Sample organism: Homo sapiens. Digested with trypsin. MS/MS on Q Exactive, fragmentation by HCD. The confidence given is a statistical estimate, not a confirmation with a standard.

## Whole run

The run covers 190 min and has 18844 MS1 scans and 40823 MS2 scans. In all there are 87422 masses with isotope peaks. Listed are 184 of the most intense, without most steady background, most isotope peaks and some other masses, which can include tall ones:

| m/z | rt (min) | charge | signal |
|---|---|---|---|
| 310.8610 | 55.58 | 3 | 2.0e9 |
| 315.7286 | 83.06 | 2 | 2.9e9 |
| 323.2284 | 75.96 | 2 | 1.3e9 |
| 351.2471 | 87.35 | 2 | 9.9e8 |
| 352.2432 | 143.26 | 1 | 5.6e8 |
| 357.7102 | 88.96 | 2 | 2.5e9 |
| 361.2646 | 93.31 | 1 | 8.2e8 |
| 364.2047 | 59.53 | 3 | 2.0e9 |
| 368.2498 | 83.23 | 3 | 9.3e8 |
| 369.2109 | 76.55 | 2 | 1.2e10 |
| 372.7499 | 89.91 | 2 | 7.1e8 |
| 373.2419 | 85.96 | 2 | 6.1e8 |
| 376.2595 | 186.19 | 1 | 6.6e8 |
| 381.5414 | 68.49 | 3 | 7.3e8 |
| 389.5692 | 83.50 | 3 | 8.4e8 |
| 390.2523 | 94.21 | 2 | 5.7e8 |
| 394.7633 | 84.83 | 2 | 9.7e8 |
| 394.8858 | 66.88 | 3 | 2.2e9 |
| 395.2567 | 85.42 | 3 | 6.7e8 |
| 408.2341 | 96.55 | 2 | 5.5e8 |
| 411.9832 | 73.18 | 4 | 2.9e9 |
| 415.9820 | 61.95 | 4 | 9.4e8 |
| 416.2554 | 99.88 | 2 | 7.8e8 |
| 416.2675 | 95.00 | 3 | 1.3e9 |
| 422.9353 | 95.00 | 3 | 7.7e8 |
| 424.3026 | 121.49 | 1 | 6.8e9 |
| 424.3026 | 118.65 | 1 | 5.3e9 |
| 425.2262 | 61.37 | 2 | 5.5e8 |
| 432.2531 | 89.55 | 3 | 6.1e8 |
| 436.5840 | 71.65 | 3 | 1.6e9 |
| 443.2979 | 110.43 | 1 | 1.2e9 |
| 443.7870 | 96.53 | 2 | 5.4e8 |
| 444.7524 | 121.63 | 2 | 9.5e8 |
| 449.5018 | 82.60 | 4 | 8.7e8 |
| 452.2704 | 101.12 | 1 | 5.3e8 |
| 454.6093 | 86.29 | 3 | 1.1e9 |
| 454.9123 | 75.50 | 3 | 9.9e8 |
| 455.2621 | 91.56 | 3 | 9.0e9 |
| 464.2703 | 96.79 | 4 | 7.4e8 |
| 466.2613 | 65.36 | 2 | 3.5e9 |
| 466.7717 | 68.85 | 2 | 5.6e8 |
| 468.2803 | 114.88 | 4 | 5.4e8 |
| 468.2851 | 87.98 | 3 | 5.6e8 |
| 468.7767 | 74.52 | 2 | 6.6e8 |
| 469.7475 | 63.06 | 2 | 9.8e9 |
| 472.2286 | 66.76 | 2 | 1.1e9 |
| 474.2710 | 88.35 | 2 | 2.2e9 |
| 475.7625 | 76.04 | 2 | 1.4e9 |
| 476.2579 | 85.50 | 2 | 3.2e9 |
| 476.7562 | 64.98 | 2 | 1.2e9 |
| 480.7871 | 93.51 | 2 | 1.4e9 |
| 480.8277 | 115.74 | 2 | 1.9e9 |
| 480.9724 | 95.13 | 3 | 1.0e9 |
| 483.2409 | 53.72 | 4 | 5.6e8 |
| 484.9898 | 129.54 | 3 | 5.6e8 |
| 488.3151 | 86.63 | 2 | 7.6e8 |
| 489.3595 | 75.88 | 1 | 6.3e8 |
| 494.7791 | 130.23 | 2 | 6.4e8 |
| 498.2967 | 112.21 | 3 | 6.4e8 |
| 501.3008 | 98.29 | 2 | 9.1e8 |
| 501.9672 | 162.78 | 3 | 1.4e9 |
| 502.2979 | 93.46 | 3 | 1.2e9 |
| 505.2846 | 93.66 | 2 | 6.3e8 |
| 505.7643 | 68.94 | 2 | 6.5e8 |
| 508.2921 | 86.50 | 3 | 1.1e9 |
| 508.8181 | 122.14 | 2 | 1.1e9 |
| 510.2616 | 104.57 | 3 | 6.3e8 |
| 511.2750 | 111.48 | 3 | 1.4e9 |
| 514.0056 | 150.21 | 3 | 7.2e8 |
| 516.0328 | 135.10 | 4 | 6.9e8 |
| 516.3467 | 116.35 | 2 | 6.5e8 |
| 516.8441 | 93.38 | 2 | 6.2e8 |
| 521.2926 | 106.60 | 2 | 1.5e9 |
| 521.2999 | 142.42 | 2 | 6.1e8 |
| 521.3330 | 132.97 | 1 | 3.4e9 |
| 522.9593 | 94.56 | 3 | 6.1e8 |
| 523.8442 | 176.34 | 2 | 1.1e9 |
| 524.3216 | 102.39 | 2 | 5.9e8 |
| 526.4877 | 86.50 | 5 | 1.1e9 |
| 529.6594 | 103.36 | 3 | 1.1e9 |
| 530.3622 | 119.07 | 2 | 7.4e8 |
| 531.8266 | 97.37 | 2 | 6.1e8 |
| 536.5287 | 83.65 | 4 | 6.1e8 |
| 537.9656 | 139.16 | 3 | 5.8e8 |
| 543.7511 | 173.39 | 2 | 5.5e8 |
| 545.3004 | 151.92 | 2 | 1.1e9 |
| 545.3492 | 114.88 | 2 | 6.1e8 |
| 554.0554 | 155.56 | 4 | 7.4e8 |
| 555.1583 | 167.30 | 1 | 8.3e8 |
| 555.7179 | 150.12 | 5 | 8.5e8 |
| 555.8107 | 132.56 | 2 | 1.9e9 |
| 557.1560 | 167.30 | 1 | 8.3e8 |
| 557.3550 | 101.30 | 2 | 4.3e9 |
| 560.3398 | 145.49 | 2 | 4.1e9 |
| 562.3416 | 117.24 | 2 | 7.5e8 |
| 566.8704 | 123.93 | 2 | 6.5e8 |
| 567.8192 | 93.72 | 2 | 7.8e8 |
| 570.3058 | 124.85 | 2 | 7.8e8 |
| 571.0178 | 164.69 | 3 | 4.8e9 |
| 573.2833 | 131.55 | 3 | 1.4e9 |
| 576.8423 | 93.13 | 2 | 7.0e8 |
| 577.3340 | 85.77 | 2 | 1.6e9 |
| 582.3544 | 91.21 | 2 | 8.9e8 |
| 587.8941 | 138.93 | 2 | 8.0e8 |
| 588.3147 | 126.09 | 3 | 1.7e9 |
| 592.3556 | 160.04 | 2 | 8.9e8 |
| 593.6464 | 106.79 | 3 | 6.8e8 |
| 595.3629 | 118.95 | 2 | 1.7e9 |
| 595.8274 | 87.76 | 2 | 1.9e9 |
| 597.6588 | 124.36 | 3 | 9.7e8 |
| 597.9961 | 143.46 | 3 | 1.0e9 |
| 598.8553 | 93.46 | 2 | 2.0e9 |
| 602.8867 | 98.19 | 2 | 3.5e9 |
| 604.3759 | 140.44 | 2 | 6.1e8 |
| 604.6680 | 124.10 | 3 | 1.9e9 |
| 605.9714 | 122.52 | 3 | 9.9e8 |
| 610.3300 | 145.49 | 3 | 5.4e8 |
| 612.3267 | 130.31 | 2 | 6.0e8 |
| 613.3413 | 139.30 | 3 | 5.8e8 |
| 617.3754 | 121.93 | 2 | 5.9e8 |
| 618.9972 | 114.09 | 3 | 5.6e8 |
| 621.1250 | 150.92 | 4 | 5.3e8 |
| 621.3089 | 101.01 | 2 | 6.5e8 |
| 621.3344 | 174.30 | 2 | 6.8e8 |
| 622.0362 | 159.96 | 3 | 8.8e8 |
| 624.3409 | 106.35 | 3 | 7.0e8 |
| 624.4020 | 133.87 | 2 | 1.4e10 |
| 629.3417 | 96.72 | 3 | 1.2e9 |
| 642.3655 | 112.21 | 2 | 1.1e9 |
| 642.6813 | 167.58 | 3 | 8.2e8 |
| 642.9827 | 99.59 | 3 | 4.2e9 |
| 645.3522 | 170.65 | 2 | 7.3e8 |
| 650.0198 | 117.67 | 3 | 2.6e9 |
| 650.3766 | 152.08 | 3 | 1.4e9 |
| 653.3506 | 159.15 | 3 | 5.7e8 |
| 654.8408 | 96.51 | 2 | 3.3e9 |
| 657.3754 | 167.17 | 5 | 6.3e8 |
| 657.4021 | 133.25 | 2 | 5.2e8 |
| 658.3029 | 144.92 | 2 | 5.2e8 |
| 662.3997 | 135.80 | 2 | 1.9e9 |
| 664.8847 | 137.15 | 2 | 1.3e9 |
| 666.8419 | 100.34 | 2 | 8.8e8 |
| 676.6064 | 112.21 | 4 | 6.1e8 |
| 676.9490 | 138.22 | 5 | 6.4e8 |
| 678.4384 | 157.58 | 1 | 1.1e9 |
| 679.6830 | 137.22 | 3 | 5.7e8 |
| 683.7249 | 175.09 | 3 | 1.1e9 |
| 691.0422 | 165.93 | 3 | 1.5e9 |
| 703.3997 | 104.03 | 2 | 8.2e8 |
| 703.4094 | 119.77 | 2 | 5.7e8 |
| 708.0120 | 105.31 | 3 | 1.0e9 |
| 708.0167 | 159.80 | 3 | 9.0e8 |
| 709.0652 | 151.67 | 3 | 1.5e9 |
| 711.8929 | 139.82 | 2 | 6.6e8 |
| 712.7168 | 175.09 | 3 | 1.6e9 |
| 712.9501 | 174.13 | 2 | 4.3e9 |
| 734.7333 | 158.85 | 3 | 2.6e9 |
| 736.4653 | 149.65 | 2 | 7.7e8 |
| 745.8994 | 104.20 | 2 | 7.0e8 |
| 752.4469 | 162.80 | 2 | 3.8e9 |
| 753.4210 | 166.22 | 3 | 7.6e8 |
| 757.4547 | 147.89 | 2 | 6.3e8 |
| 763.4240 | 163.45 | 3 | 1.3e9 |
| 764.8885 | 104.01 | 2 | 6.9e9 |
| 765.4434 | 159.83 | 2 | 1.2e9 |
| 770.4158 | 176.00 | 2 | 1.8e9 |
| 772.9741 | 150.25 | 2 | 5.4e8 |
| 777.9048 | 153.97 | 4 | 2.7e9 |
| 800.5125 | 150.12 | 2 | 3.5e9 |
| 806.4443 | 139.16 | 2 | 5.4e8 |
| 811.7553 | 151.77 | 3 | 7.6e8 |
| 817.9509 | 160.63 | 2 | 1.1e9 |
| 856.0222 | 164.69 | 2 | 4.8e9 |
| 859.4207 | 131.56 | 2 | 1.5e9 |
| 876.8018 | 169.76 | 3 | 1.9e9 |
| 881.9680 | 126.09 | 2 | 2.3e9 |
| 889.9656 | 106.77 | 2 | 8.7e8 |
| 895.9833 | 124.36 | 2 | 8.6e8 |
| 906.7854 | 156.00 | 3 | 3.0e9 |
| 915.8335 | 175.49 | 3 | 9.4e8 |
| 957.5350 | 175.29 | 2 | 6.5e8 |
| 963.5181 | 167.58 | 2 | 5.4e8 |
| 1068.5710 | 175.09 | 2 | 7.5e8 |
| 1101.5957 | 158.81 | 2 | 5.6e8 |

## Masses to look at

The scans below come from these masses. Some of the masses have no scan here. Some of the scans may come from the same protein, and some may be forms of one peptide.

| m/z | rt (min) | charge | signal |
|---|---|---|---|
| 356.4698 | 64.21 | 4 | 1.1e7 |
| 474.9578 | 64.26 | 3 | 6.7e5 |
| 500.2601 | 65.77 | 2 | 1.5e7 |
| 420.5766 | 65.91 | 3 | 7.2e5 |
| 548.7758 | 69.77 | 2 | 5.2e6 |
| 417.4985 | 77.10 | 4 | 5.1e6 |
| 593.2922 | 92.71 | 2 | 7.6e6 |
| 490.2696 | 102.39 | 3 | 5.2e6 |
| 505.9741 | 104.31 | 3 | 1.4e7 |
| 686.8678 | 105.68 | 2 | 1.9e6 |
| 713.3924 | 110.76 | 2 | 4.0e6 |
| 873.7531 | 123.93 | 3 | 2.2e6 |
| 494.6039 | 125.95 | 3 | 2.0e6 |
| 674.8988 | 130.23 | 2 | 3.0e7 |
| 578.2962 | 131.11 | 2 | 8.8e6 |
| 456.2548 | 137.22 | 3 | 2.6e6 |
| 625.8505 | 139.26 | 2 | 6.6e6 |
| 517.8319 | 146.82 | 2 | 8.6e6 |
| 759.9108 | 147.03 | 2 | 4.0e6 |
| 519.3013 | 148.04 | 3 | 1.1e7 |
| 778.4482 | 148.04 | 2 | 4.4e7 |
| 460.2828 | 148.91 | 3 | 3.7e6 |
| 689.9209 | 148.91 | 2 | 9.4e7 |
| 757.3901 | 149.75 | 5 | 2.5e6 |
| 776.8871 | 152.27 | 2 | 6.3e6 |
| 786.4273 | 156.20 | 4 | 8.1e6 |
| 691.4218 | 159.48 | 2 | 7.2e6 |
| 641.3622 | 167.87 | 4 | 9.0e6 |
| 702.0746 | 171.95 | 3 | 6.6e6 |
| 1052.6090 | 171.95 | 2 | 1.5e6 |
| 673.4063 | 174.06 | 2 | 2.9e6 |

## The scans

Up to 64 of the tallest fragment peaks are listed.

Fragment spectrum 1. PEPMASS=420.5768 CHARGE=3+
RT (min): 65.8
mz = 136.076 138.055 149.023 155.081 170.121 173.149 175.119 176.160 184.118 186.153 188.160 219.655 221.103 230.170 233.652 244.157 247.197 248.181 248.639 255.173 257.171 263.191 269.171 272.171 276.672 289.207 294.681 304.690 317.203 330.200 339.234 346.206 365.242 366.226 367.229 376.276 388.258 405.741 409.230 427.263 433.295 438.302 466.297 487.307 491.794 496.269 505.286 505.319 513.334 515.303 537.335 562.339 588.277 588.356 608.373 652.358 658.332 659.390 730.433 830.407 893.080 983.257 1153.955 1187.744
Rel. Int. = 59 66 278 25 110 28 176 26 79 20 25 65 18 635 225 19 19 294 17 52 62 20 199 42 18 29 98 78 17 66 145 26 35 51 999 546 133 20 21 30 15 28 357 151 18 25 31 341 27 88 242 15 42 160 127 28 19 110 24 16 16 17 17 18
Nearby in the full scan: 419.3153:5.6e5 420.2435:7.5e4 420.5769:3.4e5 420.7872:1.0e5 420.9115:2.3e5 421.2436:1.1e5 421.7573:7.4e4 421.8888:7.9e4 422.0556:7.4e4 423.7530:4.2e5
Suggested sequence: (tmt)-HVAAM(ox)EK(tmt) [0.99]
Marked peaks:
b1^2: 184.118
intact tag: 230.170
b2^2: 233.652
y2-18^2: 244.157
b3^2: 269.171
b4^2: 304.690
a1: 339.234
b1: 367.229
y1: 376.276
a2: 438.302
b2: 466.297
y2-18: 487.307
y2: 505.319
b3: 537.335
y3-64: 588.356
b4: 608.373
y3: 652.358
y4-64: 659.390
y5-64: 730.433

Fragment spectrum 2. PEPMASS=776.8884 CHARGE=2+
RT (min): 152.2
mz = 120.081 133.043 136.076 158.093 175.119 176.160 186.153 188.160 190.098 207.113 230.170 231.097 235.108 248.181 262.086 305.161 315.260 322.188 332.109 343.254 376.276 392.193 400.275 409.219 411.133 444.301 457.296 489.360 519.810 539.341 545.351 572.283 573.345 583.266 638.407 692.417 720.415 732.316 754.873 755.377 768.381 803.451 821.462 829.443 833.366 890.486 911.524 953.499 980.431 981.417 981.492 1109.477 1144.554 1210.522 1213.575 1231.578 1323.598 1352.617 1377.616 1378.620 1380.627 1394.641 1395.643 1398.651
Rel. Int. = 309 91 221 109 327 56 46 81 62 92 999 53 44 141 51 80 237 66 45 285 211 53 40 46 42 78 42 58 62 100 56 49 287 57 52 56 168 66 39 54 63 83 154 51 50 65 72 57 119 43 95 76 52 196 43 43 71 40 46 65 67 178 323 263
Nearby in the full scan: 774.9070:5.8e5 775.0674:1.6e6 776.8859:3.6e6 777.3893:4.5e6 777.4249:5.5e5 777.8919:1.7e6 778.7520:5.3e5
Suggested sequence: (tmt)-LTEFTC(cam)YSFR [0.99]
Marked peaks:
imm. F: 120.081
imm. C(cam): 133.043
imm. Y: 136.076
y1-17: 158.093
y1: 175.119
int. SF-28: 207.113
intact tag: 230.170
int. TE: 231.097
int. SF: 235.108
int. TC(cam): 262.086
y2-17: 305.161
a1: 315.260
y2: 322.188
b1: 343.254
y3-17: 392.193
y3: 409.219
int. C(cam)YS: 411.133
b2: 444.301
a3: 545.351
y4: 572.283
b3: 573.345
a4: 692.417
b4: 720.415
y5: 732.316
precursor-17^2: 768.381
b5-18: 803.451
b5: 821.462
y6: 833.366
a6: 953.499
y7: 980.431
b6: 981.492
y8: 1109.477
b7: 1144.554
y9: 1210.522
b8-18: 1213.575
b8: 1231.578

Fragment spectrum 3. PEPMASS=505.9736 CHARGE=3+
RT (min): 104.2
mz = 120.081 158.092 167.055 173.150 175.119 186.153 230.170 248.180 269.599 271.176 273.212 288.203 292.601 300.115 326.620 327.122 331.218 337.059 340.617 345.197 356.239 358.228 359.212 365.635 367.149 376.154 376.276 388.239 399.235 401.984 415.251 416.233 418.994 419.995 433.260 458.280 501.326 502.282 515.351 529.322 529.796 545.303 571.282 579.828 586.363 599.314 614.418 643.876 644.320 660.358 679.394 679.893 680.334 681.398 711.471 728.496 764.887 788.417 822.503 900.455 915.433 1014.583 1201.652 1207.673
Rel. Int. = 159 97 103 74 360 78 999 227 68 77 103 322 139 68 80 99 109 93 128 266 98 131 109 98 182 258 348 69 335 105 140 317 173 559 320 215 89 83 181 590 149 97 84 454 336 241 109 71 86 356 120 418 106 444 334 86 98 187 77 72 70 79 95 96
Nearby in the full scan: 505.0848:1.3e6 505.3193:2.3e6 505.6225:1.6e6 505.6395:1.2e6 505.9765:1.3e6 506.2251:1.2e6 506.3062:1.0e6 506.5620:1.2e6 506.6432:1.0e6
Suggested sequence: (tmt)-DALMQPVRK(tmt) [0.98]
Marked peaks:
intact tag: 230.170
b1: 345.197
y4-17^2: 356.239
y1: 376.276
a2: 388.239
b2: 416.233
a3: 501.326
y2-17: 515.351
b3: 529.322
y8^2: 586.363
y3-17: 614.418
b4: 660.358
y4-17: 711.471
y4: 728.496
b5: 788.417

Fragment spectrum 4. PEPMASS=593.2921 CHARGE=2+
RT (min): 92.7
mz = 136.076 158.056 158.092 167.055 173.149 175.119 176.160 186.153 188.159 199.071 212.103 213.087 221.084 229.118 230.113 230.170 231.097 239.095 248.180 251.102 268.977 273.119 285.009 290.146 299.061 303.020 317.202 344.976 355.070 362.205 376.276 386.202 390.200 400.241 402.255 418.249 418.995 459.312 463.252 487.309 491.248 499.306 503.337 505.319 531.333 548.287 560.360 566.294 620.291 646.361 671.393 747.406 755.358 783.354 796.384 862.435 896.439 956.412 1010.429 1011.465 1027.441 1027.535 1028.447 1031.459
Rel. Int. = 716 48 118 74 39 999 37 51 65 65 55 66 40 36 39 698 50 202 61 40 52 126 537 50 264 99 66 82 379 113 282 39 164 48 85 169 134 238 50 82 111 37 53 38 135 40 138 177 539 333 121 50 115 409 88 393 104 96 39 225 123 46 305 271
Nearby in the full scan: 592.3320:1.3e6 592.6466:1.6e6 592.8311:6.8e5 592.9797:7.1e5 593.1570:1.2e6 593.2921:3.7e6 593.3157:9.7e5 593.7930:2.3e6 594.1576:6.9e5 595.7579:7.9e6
Suggested sequence: (tmt)-C(cam)TEYLDR [0.99]
Marked peaks:
imm. Y: 136.076
y1-17: 158.092
y1: 175.119
intact tag: 230.170
y2-17: 273.119
y2: 290.146
a1: 362.205
y3-17: 386.202
b1: 390.200
a2: 463.252
b2: 491.248
y4-18: 548.287
y4: 566.294
b3: 620.291
a4: 755.358
b4: 783.354
y6: 796.384
b5: 896.439
b6: 1011.465

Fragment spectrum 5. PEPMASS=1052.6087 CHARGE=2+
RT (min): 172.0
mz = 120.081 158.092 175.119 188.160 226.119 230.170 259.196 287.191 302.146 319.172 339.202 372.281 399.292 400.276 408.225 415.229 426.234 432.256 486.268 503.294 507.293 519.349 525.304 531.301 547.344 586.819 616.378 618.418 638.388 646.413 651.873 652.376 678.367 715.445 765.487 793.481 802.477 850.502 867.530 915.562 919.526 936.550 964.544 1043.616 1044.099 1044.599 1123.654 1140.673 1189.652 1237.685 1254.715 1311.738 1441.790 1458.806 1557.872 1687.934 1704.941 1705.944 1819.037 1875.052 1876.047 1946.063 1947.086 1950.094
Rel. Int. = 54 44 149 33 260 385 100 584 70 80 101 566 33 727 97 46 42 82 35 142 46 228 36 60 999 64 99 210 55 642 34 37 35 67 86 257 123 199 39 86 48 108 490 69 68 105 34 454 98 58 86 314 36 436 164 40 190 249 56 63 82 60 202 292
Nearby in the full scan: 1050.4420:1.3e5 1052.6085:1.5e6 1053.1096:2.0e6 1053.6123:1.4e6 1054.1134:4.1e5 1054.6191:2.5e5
Suggested sequence: (tmt)-GIFVFGNPQLSVIALGSR [0.99]
Marked peaks:
imm. F: 120.081
y1-17: 158.092
y1: 175.119
int. PQ: 226.119
intact tag: 230.170
a1: 259.196
b1: 287.191
y3-17: 302.146
y3: 319.172
int. PQL: 339.202
a2: 372.281
b2: 400.276
y4-17: 415.229
int. PQLS: 426.234
y4: 432.256
y5-17: 486.268
y5: 503.294
int. IFVF: 507.293
a3: 519.349
int. PQLSV: 525.304
b3: 547.344
y6: 616.378
a4: 618.418
int. PQLSVI: 638.388
b4: 646.413
y7: 715.445
a5: 765.487
b5: 793.481
y8: 802.477
b6: 850.502
y9: 915.562
a7: 936.550
b7: 964.544
y10: 1043.616
precursor-17^2: 1044.099
precursor-17^2 iso1: 1044.599
y11-17: 1123.654
y11: 1140.673
b9: 1189.652
y12-17: 1237.685
y12: 1254.715
y13: 1311.738
y14-17: 1441.790
y14: 1458.806
y15: 1557.872
y16: 1704.941
y16 iso1: 1705.944

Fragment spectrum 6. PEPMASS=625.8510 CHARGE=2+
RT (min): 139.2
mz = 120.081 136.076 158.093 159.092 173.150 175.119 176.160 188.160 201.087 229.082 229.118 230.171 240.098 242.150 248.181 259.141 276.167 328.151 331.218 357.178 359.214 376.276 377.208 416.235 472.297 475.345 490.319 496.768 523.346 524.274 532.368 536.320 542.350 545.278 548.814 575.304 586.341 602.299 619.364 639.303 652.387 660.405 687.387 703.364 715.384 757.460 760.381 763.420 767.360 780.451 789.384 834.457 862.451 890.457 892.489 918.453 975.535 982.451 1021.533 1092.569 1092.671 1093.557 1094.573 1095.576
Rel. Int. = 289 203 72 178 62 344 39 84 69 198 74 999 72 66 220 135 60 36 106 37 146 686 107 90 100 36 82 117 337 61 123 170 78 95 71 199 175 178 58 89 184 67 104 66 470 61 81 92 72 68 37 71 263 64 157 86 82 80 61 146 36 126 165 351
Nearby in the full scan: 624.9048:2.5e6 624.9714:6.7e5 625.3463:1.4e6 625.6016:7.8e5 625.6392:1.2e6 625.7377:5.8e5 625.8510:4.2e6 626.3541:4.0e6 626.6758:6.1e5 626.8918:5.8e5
Suggested sequence: (tmt)-ELNEFLTR [0.99]
Marked peaks:
imm. F: 120.081
y1-17: 158.093
y1: 175.119
intact tag: 230.171
y2-17: 259.141
y2: 276.167
a1: 331.218
int. LNE: 357.178
b1: 359.214
b2: 472.297
y4: 536.320
b3: 586.341
a4: 687.387
b4: 715.384
a5: 834.457
b5: 862.451
y7: 892.489
b6: 975.535

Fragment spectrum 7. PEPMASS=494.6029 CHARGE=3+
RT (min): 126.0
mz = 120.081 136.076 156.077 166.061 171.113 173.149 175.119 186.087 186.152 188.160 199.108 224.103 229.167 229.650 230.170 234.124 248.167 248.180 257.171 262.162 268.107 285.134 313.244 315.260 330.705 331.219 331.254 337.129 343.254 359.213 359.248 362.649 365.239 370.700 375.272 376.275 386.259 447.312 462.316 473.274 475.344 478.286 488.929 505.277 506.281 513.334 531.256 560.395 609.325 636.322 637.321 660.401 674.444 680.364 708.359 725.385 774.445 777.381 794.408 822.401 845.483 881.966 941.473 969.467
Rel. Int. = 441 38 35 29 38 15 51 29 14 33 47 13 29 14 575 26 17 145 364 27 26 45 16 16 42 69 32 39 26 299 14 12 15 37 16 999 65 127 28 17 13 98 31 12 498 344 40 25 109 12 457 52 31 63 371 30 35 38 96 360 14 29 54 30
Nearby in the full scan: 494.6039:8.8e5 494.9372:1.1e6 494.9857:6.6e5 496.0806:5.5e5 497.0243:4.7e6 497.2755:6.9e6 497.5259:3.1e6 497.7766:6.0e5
Suggested sequence: (tmt)-EFMANFHK(tmt) [0.99]
Marked peaks:
imm. F: 120.081
int. AN: 186.087
intact tag: 230.170
y2^2: 257.171
int. FH: 285.134
y3^2: 330.705
a1: 331.219
b1: 359.213
y1-17: 359.248
y1: 376.275
a2: 478.286
precursor-17^3: 488.929
b2: 506.281
y2: 513.334
a3: 609.325
b3: 637.321
y3: 660.401
a4: 680.364
b4: 708.359
y4: 774.445
a5: 794.408
b5: 822.401
y5: 845.483
a6: 941.473
b6: 969.467

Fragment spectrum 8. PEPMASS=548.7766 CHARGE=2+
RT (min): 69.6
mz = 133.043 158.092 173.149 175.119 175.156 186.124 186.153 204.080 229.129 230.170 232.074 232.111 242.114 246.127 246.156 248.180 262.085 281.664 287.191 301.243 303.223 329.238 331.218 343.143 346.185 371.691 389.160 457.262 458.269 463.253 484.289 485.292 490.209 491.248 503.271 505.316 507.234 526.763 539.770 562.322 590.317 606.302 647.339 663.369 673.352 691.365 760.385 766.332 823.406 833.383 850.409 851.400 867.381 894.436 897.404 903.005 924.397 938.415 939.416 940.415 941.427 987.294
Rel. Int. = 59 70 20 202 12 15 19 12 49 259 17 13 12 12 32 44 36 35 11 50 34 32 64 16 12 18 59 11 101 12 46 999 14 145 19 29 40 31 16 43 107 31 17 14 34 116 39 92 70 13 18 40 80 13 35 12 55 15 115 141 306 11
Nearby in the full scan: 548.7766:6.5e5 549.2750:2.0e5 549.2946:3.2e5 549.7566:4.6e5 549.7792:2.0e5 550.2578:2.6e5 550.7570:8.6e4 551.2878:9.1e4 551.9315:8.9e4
Suggested sequence: (tmt)-TC(cam)VTC(cam)AR [0.99]
Marked peaks:
imm. C(cam): 133.043
y1-17: 158.092
y1: 175.119
y2-17: 229.129
intact tag: 230.170
y2: 246.156
a1: 303.223
b1: 331.218
y3-17: 389.160
a2: 463.253
y4-17: 490.209
b2: 491.248
y4: 507.234
precursor-18^2: 539.770
a3: 562.322
b3: 590.317
y5: 606.302
a4: 663.369
b4-18: 673.352
b4: 691.365
y6: 766.332
a5: 823.406
b5-18: 833.383
b5: 851.400

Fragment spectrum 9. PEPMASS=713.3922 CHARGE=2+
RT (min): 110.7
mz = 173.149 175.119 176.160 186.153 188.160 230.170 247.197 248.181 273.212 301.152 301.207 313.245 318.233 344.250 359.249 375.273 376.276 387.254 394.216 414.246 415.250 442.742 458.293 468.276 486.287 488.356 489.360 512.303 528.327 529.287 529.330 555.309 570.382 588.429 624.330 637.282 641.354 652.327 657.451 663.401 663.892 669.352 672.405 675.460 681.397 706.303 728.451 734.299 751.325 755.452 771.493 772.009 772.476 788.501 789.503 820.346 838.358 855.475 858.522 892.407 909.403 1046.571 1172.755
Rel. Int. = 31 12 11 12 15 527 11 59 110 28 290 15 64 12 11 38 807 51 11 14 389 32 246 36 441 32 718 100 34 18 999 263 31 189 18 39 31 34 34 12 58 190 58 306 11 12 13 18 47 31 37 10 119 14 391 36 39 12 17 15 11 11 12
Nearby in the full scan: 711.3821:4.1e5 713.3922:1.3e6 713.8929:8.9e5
Suggested sequence: (tmt)-ANAC(triox)NSVIK(tmt) [0.90]
Marked peaks:
intact tag: 230.170
a1: 273.212
int. NSV: 301.152
b1: 301.207
y1-17: 359.249
y1: 376.276
a2: 387.254
b2: 415.250
a3: 458.293
b3-18: 468.276
b3: 486.287
y2: 489.360
y3: 588.429
b4: 637.282
y4-18: 657.451
y4: 675.460
b5-17: 734.299
b5: 751.325
y5-18: 771.493
y5-17: 772.476
y5: 789.503
b6-18: 820.346
b6: 838.358

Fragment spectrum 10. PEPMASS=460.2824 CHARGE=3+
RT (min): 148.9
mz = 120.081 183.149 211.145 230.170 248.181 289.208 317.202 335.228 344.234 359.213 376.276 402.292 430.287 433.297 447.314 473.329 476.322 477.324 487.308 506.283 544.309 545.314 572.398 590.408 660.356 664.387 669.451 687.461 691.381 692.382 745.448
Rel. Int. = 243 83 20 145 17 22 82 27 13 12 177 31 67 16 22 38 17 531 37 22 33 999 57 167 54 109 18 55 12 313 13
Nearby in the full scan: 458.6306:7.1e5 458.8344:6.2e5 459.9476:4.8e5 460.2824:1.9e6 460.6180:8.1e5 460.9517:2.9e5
Suggested sequence: (tmt)-SIDFPLTK(tmt) [0.99]
Marked peaks:
imm. F: 120.081
int. PL-28: 183.149
int. PL: 211.145
intact tag: 230.170
a1: 289.208
b1: 317.202
y4-18^2: 335.228
y4^2: 344.234
y1: 376.276
a2: 402.292
b2: 430.287
y2: 477.324
b3: 545.314
y3-18: 572.398
y3: 590.408
a4: 664.387
y4-18: 669.451
y4: 687.461
b4: 692.382

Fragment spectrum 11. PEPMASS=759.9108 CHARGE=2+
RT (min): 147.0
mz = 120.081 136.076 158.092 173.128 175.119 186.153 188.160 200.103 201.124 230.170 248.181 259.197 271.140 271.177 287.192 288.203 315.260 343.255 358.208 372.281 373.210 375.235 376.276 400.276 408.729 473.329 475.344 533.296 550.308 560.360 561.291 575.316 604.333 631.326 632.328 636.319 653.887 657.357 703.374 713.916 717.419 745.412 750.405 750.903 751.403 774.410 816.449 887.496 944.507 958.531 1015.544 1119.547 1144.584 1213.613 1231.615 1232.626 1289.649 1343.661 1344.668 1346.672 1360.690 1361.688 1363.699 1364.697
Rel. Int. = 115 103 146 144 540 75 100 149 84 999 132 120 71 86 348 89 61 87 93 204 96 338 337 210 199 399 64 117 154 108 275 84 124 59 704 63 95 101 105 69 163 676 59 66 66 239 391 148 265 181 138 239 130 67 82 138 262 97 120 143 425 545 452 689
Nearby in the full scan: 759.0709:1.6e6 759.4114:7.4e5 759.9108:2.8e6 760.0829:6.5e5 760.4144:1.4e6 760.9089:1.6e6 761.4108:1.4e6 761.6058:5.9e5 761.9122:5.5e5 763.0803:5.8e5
Suggested sequence: not identified

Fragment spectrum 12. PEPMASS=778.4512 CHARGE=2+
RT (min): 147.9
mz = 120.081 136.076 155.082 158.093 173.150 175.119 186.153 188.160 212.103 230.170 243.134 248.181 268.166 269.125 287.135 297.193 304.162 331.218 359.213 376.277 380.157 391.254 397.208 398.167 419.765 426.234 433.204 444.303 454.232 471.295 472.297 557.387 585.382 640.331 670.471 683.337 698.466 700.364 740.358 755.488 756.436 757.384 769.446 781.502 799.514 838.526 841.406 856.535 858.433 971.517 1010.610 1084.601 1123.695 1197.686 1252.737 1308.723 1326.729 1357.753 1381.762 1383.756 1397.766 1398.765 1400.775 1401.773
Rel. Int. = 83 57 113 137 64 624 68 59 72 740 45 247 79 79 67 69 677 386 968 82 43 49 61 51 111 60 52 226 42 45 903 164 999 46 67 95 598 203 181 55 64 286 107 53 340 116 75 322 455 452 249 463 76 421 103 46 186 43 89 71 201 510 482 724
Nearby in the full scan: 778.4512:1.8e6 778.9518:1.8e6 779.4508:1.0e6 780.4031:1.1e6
Suggested sequence: (tmt)-ELLLTGPGLEER [0.99]
Marked peaks:
int. GP: 155.082
y1-17: 158.093
y1: 175.119
int. GPG: 212.103
intact tag: 230.170
int. LE: 243.134
int. PGL: 268.166
y2-17: 287.135
y2: 304.162
a1: 331.218
b1: 359.213
int. PGLE: 397.208
y3: 433.204
a2: 444.303
b2: 472.297
a3: 557.387
b3: 585.382
a4: 670.471
y6-17: 683.337
b4: 698.466
y6: 700.364
y7-17: 740.358
y7: 757.384
precursor-18^2: 769.446
b5-18: 781.502
b5: 799.514
b6-18: 838.526
y8-17: 841.406
b6: 856.535
y8: 858.433
y9: 971.517
b8: 1010.610
y10: 1084.601
b9: 1123.695
y11: 1197.686
b10: 1252.737

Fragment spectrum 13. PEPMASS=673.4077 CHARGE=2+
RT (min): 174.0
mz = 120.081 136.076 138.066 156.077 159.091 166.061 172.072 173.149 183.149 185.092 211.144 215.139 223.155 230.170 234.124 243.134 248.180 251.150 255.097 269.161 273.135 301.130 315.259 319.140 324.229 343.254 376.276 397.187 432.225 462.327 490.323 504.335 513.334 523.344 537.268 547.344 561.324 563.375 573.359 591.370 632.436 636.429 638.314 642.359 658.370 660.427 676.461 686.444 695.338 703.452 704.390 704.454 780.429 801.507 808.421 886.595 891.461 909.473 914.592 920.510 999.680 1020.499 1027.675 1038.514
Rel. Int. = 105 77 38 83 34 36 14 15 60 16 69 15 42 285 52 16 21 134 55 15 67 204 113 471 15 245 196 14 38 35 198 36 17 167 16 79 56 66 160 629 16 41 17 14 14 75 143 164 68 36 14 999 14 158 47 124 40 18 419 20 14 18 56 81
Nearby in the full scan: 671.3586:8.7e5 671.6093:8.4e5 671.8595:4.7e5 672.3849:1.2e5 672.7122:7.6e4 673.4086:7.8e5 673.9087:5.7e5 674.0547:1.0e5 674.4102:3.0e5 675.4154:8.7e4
Suggested sequence: (tmt)-LFTLPLLHY [0.99]
Marked peaks:
imm. F: 120.081
imm. Y: 136.076
int. LP-28: 183.149
int. LP: 211.144
int. TL: 215.139
int. LH-28: 223.155
intact tag: 230.170
int. LH: 251.150
y2-18: 301.130
a1: 315.259
y2: 319.140
int. LPL: 324.229
b1: 343.254
y3: 432.225
a2: 462.327
b2: 490.323
a3: 563.375
b3-18: 573.359
b3: 591.370
y5: 642.359
a4: 676.461
b4-18: 686.444
b4: 704.454
b5: 801.507
a6: 886.595
b6: 914.592
a7: 999.680
b7: 1027.675

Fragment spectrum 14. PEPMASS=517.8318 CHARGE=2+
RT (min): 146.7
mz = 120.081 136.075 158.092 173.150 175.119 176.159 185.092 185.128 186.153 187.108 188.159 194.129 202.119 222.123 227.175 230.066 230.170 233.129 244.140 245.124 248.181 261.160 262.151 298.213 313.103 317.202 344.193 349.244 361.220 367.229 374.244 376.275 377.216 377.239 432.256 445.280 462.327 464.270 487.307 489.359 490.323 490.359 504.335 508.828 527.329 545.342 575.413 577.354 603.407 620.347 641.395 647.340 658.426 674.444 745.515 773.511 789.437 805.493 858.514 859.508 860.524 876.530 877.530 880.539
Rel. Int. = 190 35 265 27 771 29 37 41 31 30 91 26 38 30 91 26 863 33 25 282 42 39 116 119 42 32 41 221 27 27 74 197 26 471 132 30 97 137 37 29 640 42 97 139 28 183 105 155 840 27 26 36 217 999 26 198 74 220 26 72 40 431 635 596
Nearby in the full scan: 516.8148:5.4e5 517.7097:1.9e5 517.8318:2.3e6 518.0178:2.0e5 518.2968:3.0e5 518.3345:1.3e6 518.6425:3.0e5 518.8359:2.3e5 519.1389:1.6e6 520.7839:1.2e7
Suggested sequence: (tmt)-FLLAVSR [0.90]; else (tmt)-FILAVSR [0.10]
The sequence fits with Ile and with Leu.
Marked peaks (best match):
imm. F: 120.081
y1-17: 158.092
y1: 175.119
int. LA: 185.128
int. VS: 187.108
int. LL: 227.175
intact tag: 230.170
y2-18: 244.140
y2-17: 245.124
y2: 262.151
int. LLA: 298.213
y3-17: 344.193
a1: 349.244
y3: 361.220
b1: 377.239
y4: 432.256
a2: 462.327
b2: 490.323
precursor-18^2: 508.828
y5-18: 527.329
y5: 545.342
a3: 575.413
b3: 603.407
y6-17: 641.395
y6: 658.426
b4: 674.444
a5: 745.515
b5: 773.511

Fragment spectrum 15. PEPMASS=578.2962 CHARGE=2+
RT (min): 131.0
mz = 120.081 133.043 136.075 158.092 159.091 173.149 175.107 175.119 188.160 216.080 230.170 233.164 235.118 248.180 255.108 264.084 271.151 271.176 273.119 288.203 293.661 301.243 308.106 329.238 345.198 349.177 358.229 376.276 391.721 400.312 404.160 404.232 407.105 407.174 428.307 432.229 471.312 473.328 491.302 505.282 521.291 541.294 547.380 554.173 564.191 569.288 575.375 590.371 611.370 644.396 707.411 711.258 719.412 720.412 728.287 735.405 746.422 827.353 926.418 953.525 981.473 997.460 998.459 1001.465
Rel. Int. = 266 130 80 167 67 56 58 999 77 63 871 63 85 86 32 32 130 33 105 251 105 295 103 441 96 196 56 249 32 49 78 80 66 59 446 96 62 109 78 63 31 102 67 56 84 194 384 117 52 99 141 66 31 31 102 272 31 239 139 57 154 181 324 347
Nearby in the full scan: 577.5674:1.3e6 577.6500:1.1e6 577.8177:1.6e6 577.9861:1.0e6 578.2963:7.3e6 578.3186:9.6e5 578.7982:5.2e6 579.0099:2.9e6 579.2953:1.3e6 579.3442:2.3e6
Suggested sequence: (tmt)-VVFC(cam)MDR [0.99]
Marked peaks:
imm. F: 120.081
imm. C(cam): 133.043
y1-17: 158.092
y1: 175.119
intact tag: 230.170
y2-17: 273.119
a1: 301.243
int. FC(cam): 308.106
b1: 329.238
a2: 400.312
y3-17: 404.160
int. C(cam)MD: 407.105
int. VFC(cam): 407.174
b2: 428.307
a3: 547.380
int. FC(cam)MD: 554.173
y4-17: 564.191
precursor-18^2: 569.288
b3: 575.375
a4: 707.411
y5-17: 711.258
y5: 728.287
b4: 735.405
y6: 827.353
b6: 981.473

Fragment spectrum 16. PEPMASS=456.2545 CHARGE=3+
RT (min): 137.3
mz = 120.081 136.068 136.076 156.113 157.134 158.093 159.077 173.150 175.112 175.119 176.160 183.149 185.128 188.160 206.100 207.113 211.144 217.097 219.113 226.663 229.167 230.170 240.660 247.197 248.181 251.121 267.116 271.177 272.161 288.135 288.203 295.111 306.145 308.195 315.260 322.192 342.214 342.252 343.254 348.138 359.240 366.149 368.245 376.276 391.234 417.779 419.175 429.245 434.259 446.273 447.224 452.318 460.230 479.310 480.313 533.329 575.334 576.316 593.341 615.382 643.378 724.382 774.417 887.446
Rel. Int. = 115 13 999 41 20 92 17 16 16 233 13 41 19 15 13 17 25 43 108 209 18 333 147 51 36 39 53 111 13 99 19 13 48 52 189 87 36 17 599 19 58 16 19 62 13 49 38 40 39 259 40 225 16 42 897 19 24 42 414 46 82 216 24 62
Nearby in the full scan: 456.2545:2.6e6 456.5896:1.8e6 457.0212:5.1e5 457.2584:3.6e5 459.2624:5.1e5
Suggested sequence: (tmt)-LHYMFSALR [0.99]
Marked peaks:
imm. F: 120.081
imm. Y: 136.076
int. AL-28: 157.134
y1-17: 158.093
int. SA: 159.077
y1: 175.119
int. AL: 185.128
intact tag: 230.170
b2^2: 240.660
int. YM-28: 267.116
y2-17: 271.177
int. SAL: 272.161
int. FSA-18: 288.135
y2: 288.203
int. YM: 295.111
int. FSA: 306.145
a1: 315.260
b3^2: 322.192
y3-17: 342.214
b1: 343.254
int. MFS-18: 348.138
y3: 359.240
int. MFS: 366.149
y4-17: 429.245
y4: 446.273
a2: 452.318
b2: 480.313
y5-18: 575.334
y5-17: 576.316
y5: 593.341
a3: 615.382
b3: 643.378
y6: 724.382
b4: 774.417
y7: 887.446

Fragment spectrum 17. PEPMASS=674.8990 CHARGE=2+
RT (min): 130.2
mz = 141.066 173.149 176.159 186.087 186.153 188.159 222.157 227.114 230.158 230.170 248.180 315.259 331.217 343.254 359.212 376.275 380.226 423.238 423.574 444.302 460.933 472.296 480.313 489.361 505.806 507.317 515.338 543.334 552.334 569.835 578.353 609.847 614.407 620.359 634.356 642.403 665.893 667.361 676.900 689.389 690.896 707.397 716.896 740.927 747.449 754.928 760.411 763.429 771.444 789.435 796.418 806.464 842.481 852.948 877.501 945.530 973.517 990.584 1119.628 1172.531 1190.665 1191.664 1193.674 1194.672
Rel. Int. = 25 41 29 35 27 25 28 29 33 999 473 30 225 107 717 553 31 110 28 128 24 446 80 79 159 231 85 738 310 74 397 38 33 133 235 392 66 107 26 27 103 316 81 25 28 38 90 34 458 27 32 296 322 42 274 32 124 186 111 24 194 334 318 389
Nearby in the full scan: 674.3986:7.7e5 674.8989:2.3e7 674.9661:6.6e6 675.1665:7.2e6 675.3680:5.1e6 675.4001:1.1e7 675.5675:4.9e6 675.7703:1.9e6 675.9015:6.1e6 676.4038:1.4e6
Suggested sequence: (tmt)-ELAVEAMK(tmt) [0.99]
Marked peaks:
intact tag: 230.170
a1: 331.217
b1: 359.212
y1: 376.275
a2: 444.302
b2: 472.296
y2: 507.317
a3: 515.338
b3: 543.334
y3: 578.353
a4: 614.407
b4: 642.403
precursor-18^2: 665.893
y4-18: 689.389
y4: 707.397
b5: 771.444
y5-17: 789.435
y5: 806.464
b6: 842.481
y6: 877.501
a7: 945.530
b7: 973.517
y7: 990.584

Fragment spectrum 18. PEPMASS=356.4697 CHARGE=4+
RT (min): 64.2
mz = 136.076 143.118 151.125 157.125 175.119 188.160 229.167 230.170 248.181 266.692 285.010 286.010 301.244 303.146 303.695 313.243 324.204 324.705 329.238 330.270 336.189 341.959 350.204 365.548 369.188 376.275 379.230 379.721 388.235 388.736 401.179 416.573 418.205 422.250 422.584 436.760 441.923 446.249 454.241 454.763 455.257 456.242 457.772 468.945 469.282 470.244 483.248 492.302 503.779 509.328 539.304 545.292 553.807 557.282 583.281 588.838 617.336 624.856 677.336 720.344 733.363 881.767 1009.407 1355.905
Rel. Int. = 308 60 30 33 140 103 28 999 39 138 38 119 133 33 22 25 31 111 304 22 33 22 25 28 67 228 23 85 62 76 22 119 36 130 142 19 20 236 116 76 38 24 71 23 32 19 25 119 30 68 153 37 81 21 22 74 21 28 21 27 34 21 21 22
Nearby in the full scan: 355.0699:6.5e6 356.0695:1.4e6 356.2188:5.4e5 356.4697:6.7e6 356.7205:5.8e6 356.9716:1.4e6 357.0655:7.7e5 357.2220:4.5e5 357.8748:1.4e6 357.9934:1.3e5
Suggested sequence: (tmt)-VYRQDRK(tmt) [0.99]
Marked peaks:
imm. Y: 136.076
intact tag: 230.170
y2^2: 266.692
a1: 301.244
y3^2: 324.204
b3^2: 324.705
b1: 329.238
y6^3: 365.548
y1: 376.275
y4-18^2: 379.230
y4-17^2: 379.721
y4^2: 388.235
b4^2: 388.736
b5^2: 446.249
y5-17^2: 457.772
b2: 492.302
y6-17^2: 539.304

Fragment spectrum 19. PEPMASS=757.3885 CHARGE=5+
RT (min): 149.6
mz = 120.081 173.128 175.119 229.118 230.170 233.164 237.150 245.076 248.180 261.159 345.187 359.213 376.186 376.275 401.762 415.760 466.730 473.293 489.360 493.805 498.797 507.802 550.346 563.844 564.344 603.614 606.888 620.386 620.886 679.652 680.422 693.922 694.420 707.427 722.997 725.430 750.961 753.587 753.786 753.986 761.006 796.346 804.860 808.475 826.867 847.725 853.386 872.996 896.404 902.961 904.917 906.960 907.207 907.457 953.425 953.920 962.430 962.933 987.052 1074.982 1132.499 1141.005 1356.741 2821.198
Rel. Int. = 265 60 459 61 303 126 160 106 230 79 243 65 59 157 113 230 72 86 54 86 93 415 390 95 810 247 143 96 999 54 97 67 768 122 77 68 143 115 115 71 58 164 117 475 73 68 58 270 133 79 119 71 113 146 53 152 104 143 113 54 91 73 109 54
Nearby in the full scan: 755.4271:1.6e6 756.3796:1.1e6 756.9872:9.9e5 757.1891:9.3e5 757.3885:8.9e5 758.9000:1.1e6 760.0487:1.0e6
Suggested sequence: (tmt)-ENK(tmt)PSIIFIDEIDSLC(cam)GSRSENESEAARR isolated at M+2 [0.99]
Marked peaks:
imm. F: 120.081
y1: 175.119
int. ID: 229.118
intact tag: 230.170
int. IF-28: 233.164
y4^2: 237.150
int. DE: 245.076
int. IF: 261.159
y6^2: 345.187
b1: 359.213
int. FID: 376.186
b3^2: 415.760
y8^2: 466.730
y4: 473.293
b5-18^2: 498.797
b5^2: 507.802
b6^2: 564.344
y16^3: 603.614
b7^2: 620.886
y18^3: 679.652
b8^2: 694.420
b9^2: 750.961
precursor-17^5: 753.587
precursor-17^5 iso1: 753.786
precursor-17^5 iso2: 753.986
y20^3: 761.006
y14-17^2: 796.346
y14^2: 804.860
b10^2: 808.475
y22^3: 847.725
b11^2: 872.996
y16-17^2: 896.404
y16^2: 904.917
y17-18^2: 953.425
y17-17^2: 953.920
y17^2: 962.430
y17^2 iso1: 962.933
b13^2: 987.052
y19-17^2: 1074.982
y20-17^2: 1132.499
y20^2: 1141.005

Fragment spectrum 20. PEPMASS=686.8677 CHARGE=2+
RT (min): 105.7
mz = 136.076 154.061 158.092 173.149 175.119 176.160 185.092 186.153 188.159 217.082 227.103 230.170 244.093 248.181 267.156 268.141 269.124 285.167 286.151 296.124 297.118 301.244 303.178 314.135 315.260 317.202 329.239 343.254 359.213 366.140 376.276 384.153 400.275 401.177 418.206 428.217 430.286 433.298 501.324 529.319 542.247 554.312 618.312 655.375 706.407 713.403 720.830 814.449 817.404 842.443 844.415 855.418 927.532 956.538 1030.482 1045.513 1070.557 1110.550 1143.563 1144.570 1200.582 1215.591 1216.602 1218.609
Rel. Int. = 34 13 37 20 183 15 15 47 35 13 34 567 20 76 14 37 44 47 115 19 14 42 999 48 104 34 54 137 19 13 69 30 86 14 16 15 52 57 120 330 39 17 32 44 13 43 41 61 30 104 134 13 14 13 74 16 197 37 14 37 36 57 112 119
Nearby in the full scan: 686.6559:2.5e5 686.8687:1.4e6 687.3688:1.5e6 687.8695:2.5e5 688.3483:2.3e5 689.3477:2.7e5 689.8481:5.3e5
Suggested sequence: (tmt)-LGEPSEIDQR [0.99]
Marked peaks:
y1-17: 158.092
y1: 175.119
int. PS: 185.092
int. SE: 217.082
int. EP: 227.103
intact tag: 230.170
int. DQ: 244.093
y2-18: 285.167
y2-17: 286.151
int. EPS-18: 296.124
y2: 303.178
int. EPS: 314.135
a1: 315.260
b1: 343.254
b2: 400.275
y3-17: 401.177
y3: 418.206
a3: 501.324
b3: 529.319
int. PSEID: 542.247
b5: 713.403
a6: 814.449
b6: 842.443
y7: 844.415
y9: 1030.482
b8: 1070.557

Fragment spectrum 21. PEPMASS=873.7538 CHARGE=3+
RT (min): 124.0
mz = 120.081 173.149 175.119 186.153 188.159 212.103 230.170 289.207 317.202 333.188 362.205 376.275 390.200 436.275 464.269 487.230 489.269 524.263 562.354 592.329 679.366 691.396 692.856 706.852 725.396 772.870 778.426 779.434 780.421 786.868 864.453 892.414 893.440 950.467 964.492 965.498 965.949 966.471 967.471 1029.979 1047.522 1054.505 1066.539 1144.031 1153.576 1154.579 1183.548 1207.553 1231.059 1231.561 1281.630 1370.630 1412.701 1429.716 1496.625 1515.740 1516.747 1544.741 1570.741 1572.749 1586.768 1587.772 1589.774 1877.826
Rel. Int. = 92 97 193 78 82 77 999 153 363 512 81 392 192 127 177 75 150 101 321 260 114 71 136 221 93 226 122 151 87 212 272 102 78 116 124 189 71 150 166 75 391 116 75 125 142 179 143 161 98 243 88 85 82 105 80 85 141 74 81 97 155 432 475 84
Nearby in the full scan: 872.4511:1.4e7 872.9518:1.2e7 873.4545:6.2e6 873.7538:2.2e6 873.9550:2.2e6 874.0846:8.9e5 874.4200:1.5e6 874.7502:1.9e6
Suggested sequence: (tmt)-C(cam)VPRPGGAVC(cam)EC(cam)PGGFQLDASR [0.99]
Marked peaks:
imm. F: 120.081
y1: 175.119
int. PGG: 212.103
intact tag: 230.170
y3: 333.188
a1: 362.205
b1: 390.200
int. PGGFQ: 487.230
b2: 489.269
y10^2: 524.263
b11^2: 706.852
b4-17: 725.396
b12^2: 786.868
b15^2: 892.414
y8: 893.440
y9: 950.467
b16^2: 965.949
b17^2: 1029.979
y10: 1047.522
b19^2: 1144.031
y11: 1207.553
b11: 1412.701
y13: 1496.625
y18: 1877.826

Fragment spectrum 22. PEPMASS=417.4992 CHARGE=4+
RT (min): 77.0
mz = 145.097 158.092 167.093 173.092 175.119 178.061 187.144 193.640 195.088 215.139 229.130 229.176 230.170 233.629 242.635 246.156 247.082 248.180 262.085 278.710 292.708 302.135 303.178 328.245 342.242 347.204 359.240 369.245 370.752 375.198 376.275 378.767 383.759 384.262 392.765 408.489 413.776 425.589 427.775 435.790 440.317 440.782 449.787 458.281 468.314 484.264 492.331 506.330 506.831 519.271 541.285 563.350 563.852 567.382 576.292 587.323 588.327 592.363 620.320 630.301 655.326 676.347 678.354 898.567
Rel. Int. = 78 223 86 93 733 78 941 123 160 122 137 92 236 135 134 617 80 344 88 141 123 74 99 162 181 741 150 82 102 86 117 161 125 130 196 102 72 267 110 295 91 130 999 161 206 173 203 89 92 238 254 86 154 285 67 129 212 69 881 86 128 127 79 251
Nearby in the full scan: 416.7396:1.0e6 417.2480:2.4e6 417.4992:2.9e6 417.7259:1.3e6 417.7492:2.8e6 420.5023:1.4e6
Suggested sequence: (tmt)-RVVVTNLNGHTAR isolated at M+1 [0.99]
Marked peaks:
int. TA-28: 145.097
y1-17: 158.092
int. GH-28: 167.093
int. TA: 173.092
y1: 175.119
b1^2: 193.640
int. GH: 195.088
y2-17: 229.130
intact tag: 230.170
y4-18^2: 233.629
y4^2: 242.635
y2: 246.156
b3^2: 292.708
b4^2: 342.242
y3: 347.204
b5-18^2: 383.759
b5-18^2 iso1: 384.262
b5^2: 392.765
b6-18^2: 440.782
b6^2: 449.787
b2-17: 468.314
y4: 484.264
b7^2: 506.330
b7^2 iso1: 506.831
y5: 541.285
b8^2: 563.350
b8^2 iso1: 563.852
b3-17: 567.382
y6: 655.326
b6: 898.567

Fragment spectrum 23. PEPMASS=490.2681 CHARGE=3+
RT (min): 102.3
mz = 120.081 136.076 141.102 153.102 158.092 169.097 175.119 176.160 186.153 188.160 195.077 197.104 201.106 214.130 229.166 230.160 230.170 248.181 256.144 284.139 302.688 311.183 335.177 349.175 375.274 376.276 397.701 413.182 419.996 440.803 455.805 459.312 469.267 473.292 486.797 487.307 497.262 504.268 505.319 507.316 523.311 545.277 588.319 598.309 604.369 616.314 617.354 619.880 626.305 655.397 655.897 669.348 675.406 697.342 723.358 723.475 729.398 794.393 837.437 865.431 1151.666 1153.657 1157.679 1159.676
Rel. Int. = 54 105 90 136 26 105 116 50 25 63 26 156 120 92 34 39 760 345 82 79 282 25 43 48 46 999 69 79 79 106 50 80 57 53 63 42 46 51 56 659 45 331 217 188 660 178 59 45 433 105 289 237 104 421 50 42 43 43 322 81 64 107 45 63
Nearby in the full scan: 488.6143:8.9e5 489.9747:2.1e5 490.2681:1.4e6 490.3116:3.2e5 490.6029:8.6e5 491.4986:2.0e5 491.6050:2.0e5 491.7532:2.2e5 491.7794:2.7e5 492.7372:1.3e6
Suggested sequence: GRPWEAPAPMK(tmt) [0.99]
Marked peaks:
int. AP-28: 141.102
int. AP: 169.097
b2-17: 197.104
b2: 214.130
intact tag: 230.170
int. PW-28: 256.144
int. PW: 284.139
y3^2: 302.688
b3: 311.183
b6^2: 349.175
y1: 376.276
b7^2: 397.701
int. PWE: 413.182
a4: 469.267
b4: 497.262
y2: 507.316
a5: 598.309
y3: 604.369
b5: 626.305
a6: 669.348
y4: 675.406
b6: 697.342
b7: 794.393
a8: 837.437
b8: 865.431

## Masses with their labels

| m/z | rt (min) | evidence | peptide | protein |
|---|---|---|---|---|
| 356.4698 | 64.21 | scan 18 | (tmt)-VYRQDRK(tmt) | ATP2A2 |
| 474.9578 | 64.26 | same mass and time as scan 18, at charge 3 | (tmt)-VYRQDRK(tmt) | ATP2A2 |
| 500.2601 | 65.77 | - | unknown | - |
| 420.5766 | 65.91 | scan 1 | (tmt)-HVAAM(ox)EK(tmt) | HKDC1 |
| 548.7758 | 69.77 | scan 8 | (tmt)-TC(cam)VTC(cam)AR | FBLIM1 |
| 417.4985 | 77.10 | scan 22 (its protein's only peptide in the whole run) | (tmt)-RVVVTNLNGHTAR isolated at M+1 | ELP2 (rests on one peptide) |
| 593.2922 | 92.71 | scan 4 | (tmt)-C(cam)TEYLDR | VPS4B |
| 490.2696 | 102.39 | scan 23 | GRPWEAPAPMK(tmt) | FBLIM1 |
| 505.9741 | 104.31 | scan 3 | (tmt)-DALMQPVRK(tmt) | VPS4B |
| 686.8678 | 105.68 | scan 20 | (tmt)-LGEPSEIDQR | WASHC4 |
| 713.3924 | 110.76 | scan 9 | (tmt)-ANAC(triox)NSVIK(tmt) | ATP2A2 |
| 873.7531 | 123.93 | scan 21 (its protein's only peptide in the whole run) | (tmt)-C(cam)VPRPGGAVC(cam)EC(cam)PGGFQLDASR | LTBP3 (rests on one peptide) |
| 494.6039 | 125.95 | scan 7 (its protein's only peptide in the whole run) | (tmt)-EFMANFHK(tmt) | B4GALT4 (rests on one peptide) |
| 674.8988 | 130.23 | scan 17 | (tmt)-ELAVEAMK(tmt) | FBLIM1 |
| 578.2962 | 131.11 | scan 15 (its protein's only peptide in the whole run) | (tmt)-VVFC(cam)MDR | DNAJC7 (rests on one peptide) |
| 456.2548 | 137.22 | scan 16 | (tmt)-LHYMFSALR | WASHC4 |
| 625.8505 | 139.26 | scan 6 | (tmt)-ELNEFLTR | RPS3 |
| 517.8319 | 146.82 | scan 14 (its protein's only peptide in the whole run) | (tmt)-FLLAVSR | ELP2 (or a close relative) (rests on one peptide) |
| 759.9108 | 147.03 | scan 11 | unknown | - |
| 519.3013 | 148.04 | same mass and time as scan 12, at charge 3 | (tmt)-ELLLTGPGLEER | LRRC47 |
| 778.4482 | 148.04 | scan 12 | (tmt)-ELLLTGPGLEER | LRRC47 |
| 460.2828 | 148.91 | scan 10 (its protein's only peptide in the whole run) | (tmt)-SIDFPLTK(tmt) | ZMPSTE24 (rests on one peptide) |
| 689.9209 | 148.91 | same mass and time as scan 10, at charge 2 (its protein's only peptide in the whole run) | (tmt)-SIDFPLTK(tmt) | ZMPSTE24 (rests on one peptide) |
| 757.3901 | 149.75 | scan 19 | (tmt)-ENK(tmt)PSIIFIDEIDSLC(cam)GSRSENESEAARR isolated at M+2 | VPS4B |
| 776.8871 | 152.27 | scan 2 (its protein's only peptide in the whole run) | (tmt)-LTEFTC(cam)YSFR | FNDC3B (rests on one peptide) |
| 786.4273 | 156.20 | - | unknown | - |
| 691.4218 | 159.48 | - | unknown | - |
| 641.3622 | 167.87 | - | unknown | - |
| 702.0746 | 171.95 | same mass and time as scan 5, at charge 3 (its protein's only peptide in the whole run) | (tmt)-GIFVFGNPQLSVIALGSR | SGPL1 (rests on one peptide) |
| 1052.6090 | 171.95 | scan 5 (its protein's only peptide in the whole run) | (tmt)-GIFVFGNPQLSVIALGSR | SGPL1 (rests on one peptide) |
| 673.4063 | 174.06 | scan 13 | (tmt)-LFTLPLLHY | LRRC47 |

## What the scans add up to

- Scans 3, 4 and 19: 3 peptides of Vacuolar protein sorting-associated protein 4B (VPS4B, O75351). These scans cover residues 62-68, 225-253 and 347-355 of its 444 residues.
- Scans 8, 17 and 23: 3 peptides of Filamin-binding LIM protein 1 (FBLIM1, Q8WUP2). These scans cover residues 40-50, 194-201 and 268-274 of its 373 residues.
- Scans 9 and 18: 2 peptides of Sarcoplasmic/endoplasmic reticulum calcium ATPase 2 (ATP2A2, P16615). These scans cover residues 129-135 and 468-476 of its 1042 residues.
- Scans 12 and 13: 2 peptides of Leucine-rich repeat-containing protein 47 (LRRC47, Q8N1G4). These scans cover residues 23-34 and 46-54 of its 583 residues.
- Scans 14 and 22: 2 peptides of Elongator complex protein 2 (ELP2, Q6IA86). These scans cover residues 48-60 and 628-634 of its 826 residues. 1 of the peptides could also come from a close relative.
- Scans 16 and 20: 2 peptides of WASH complex subunit 4 (WASHC4, Q2M389). These scans cover residues 303-312 and 630-638 of its 1173 residues.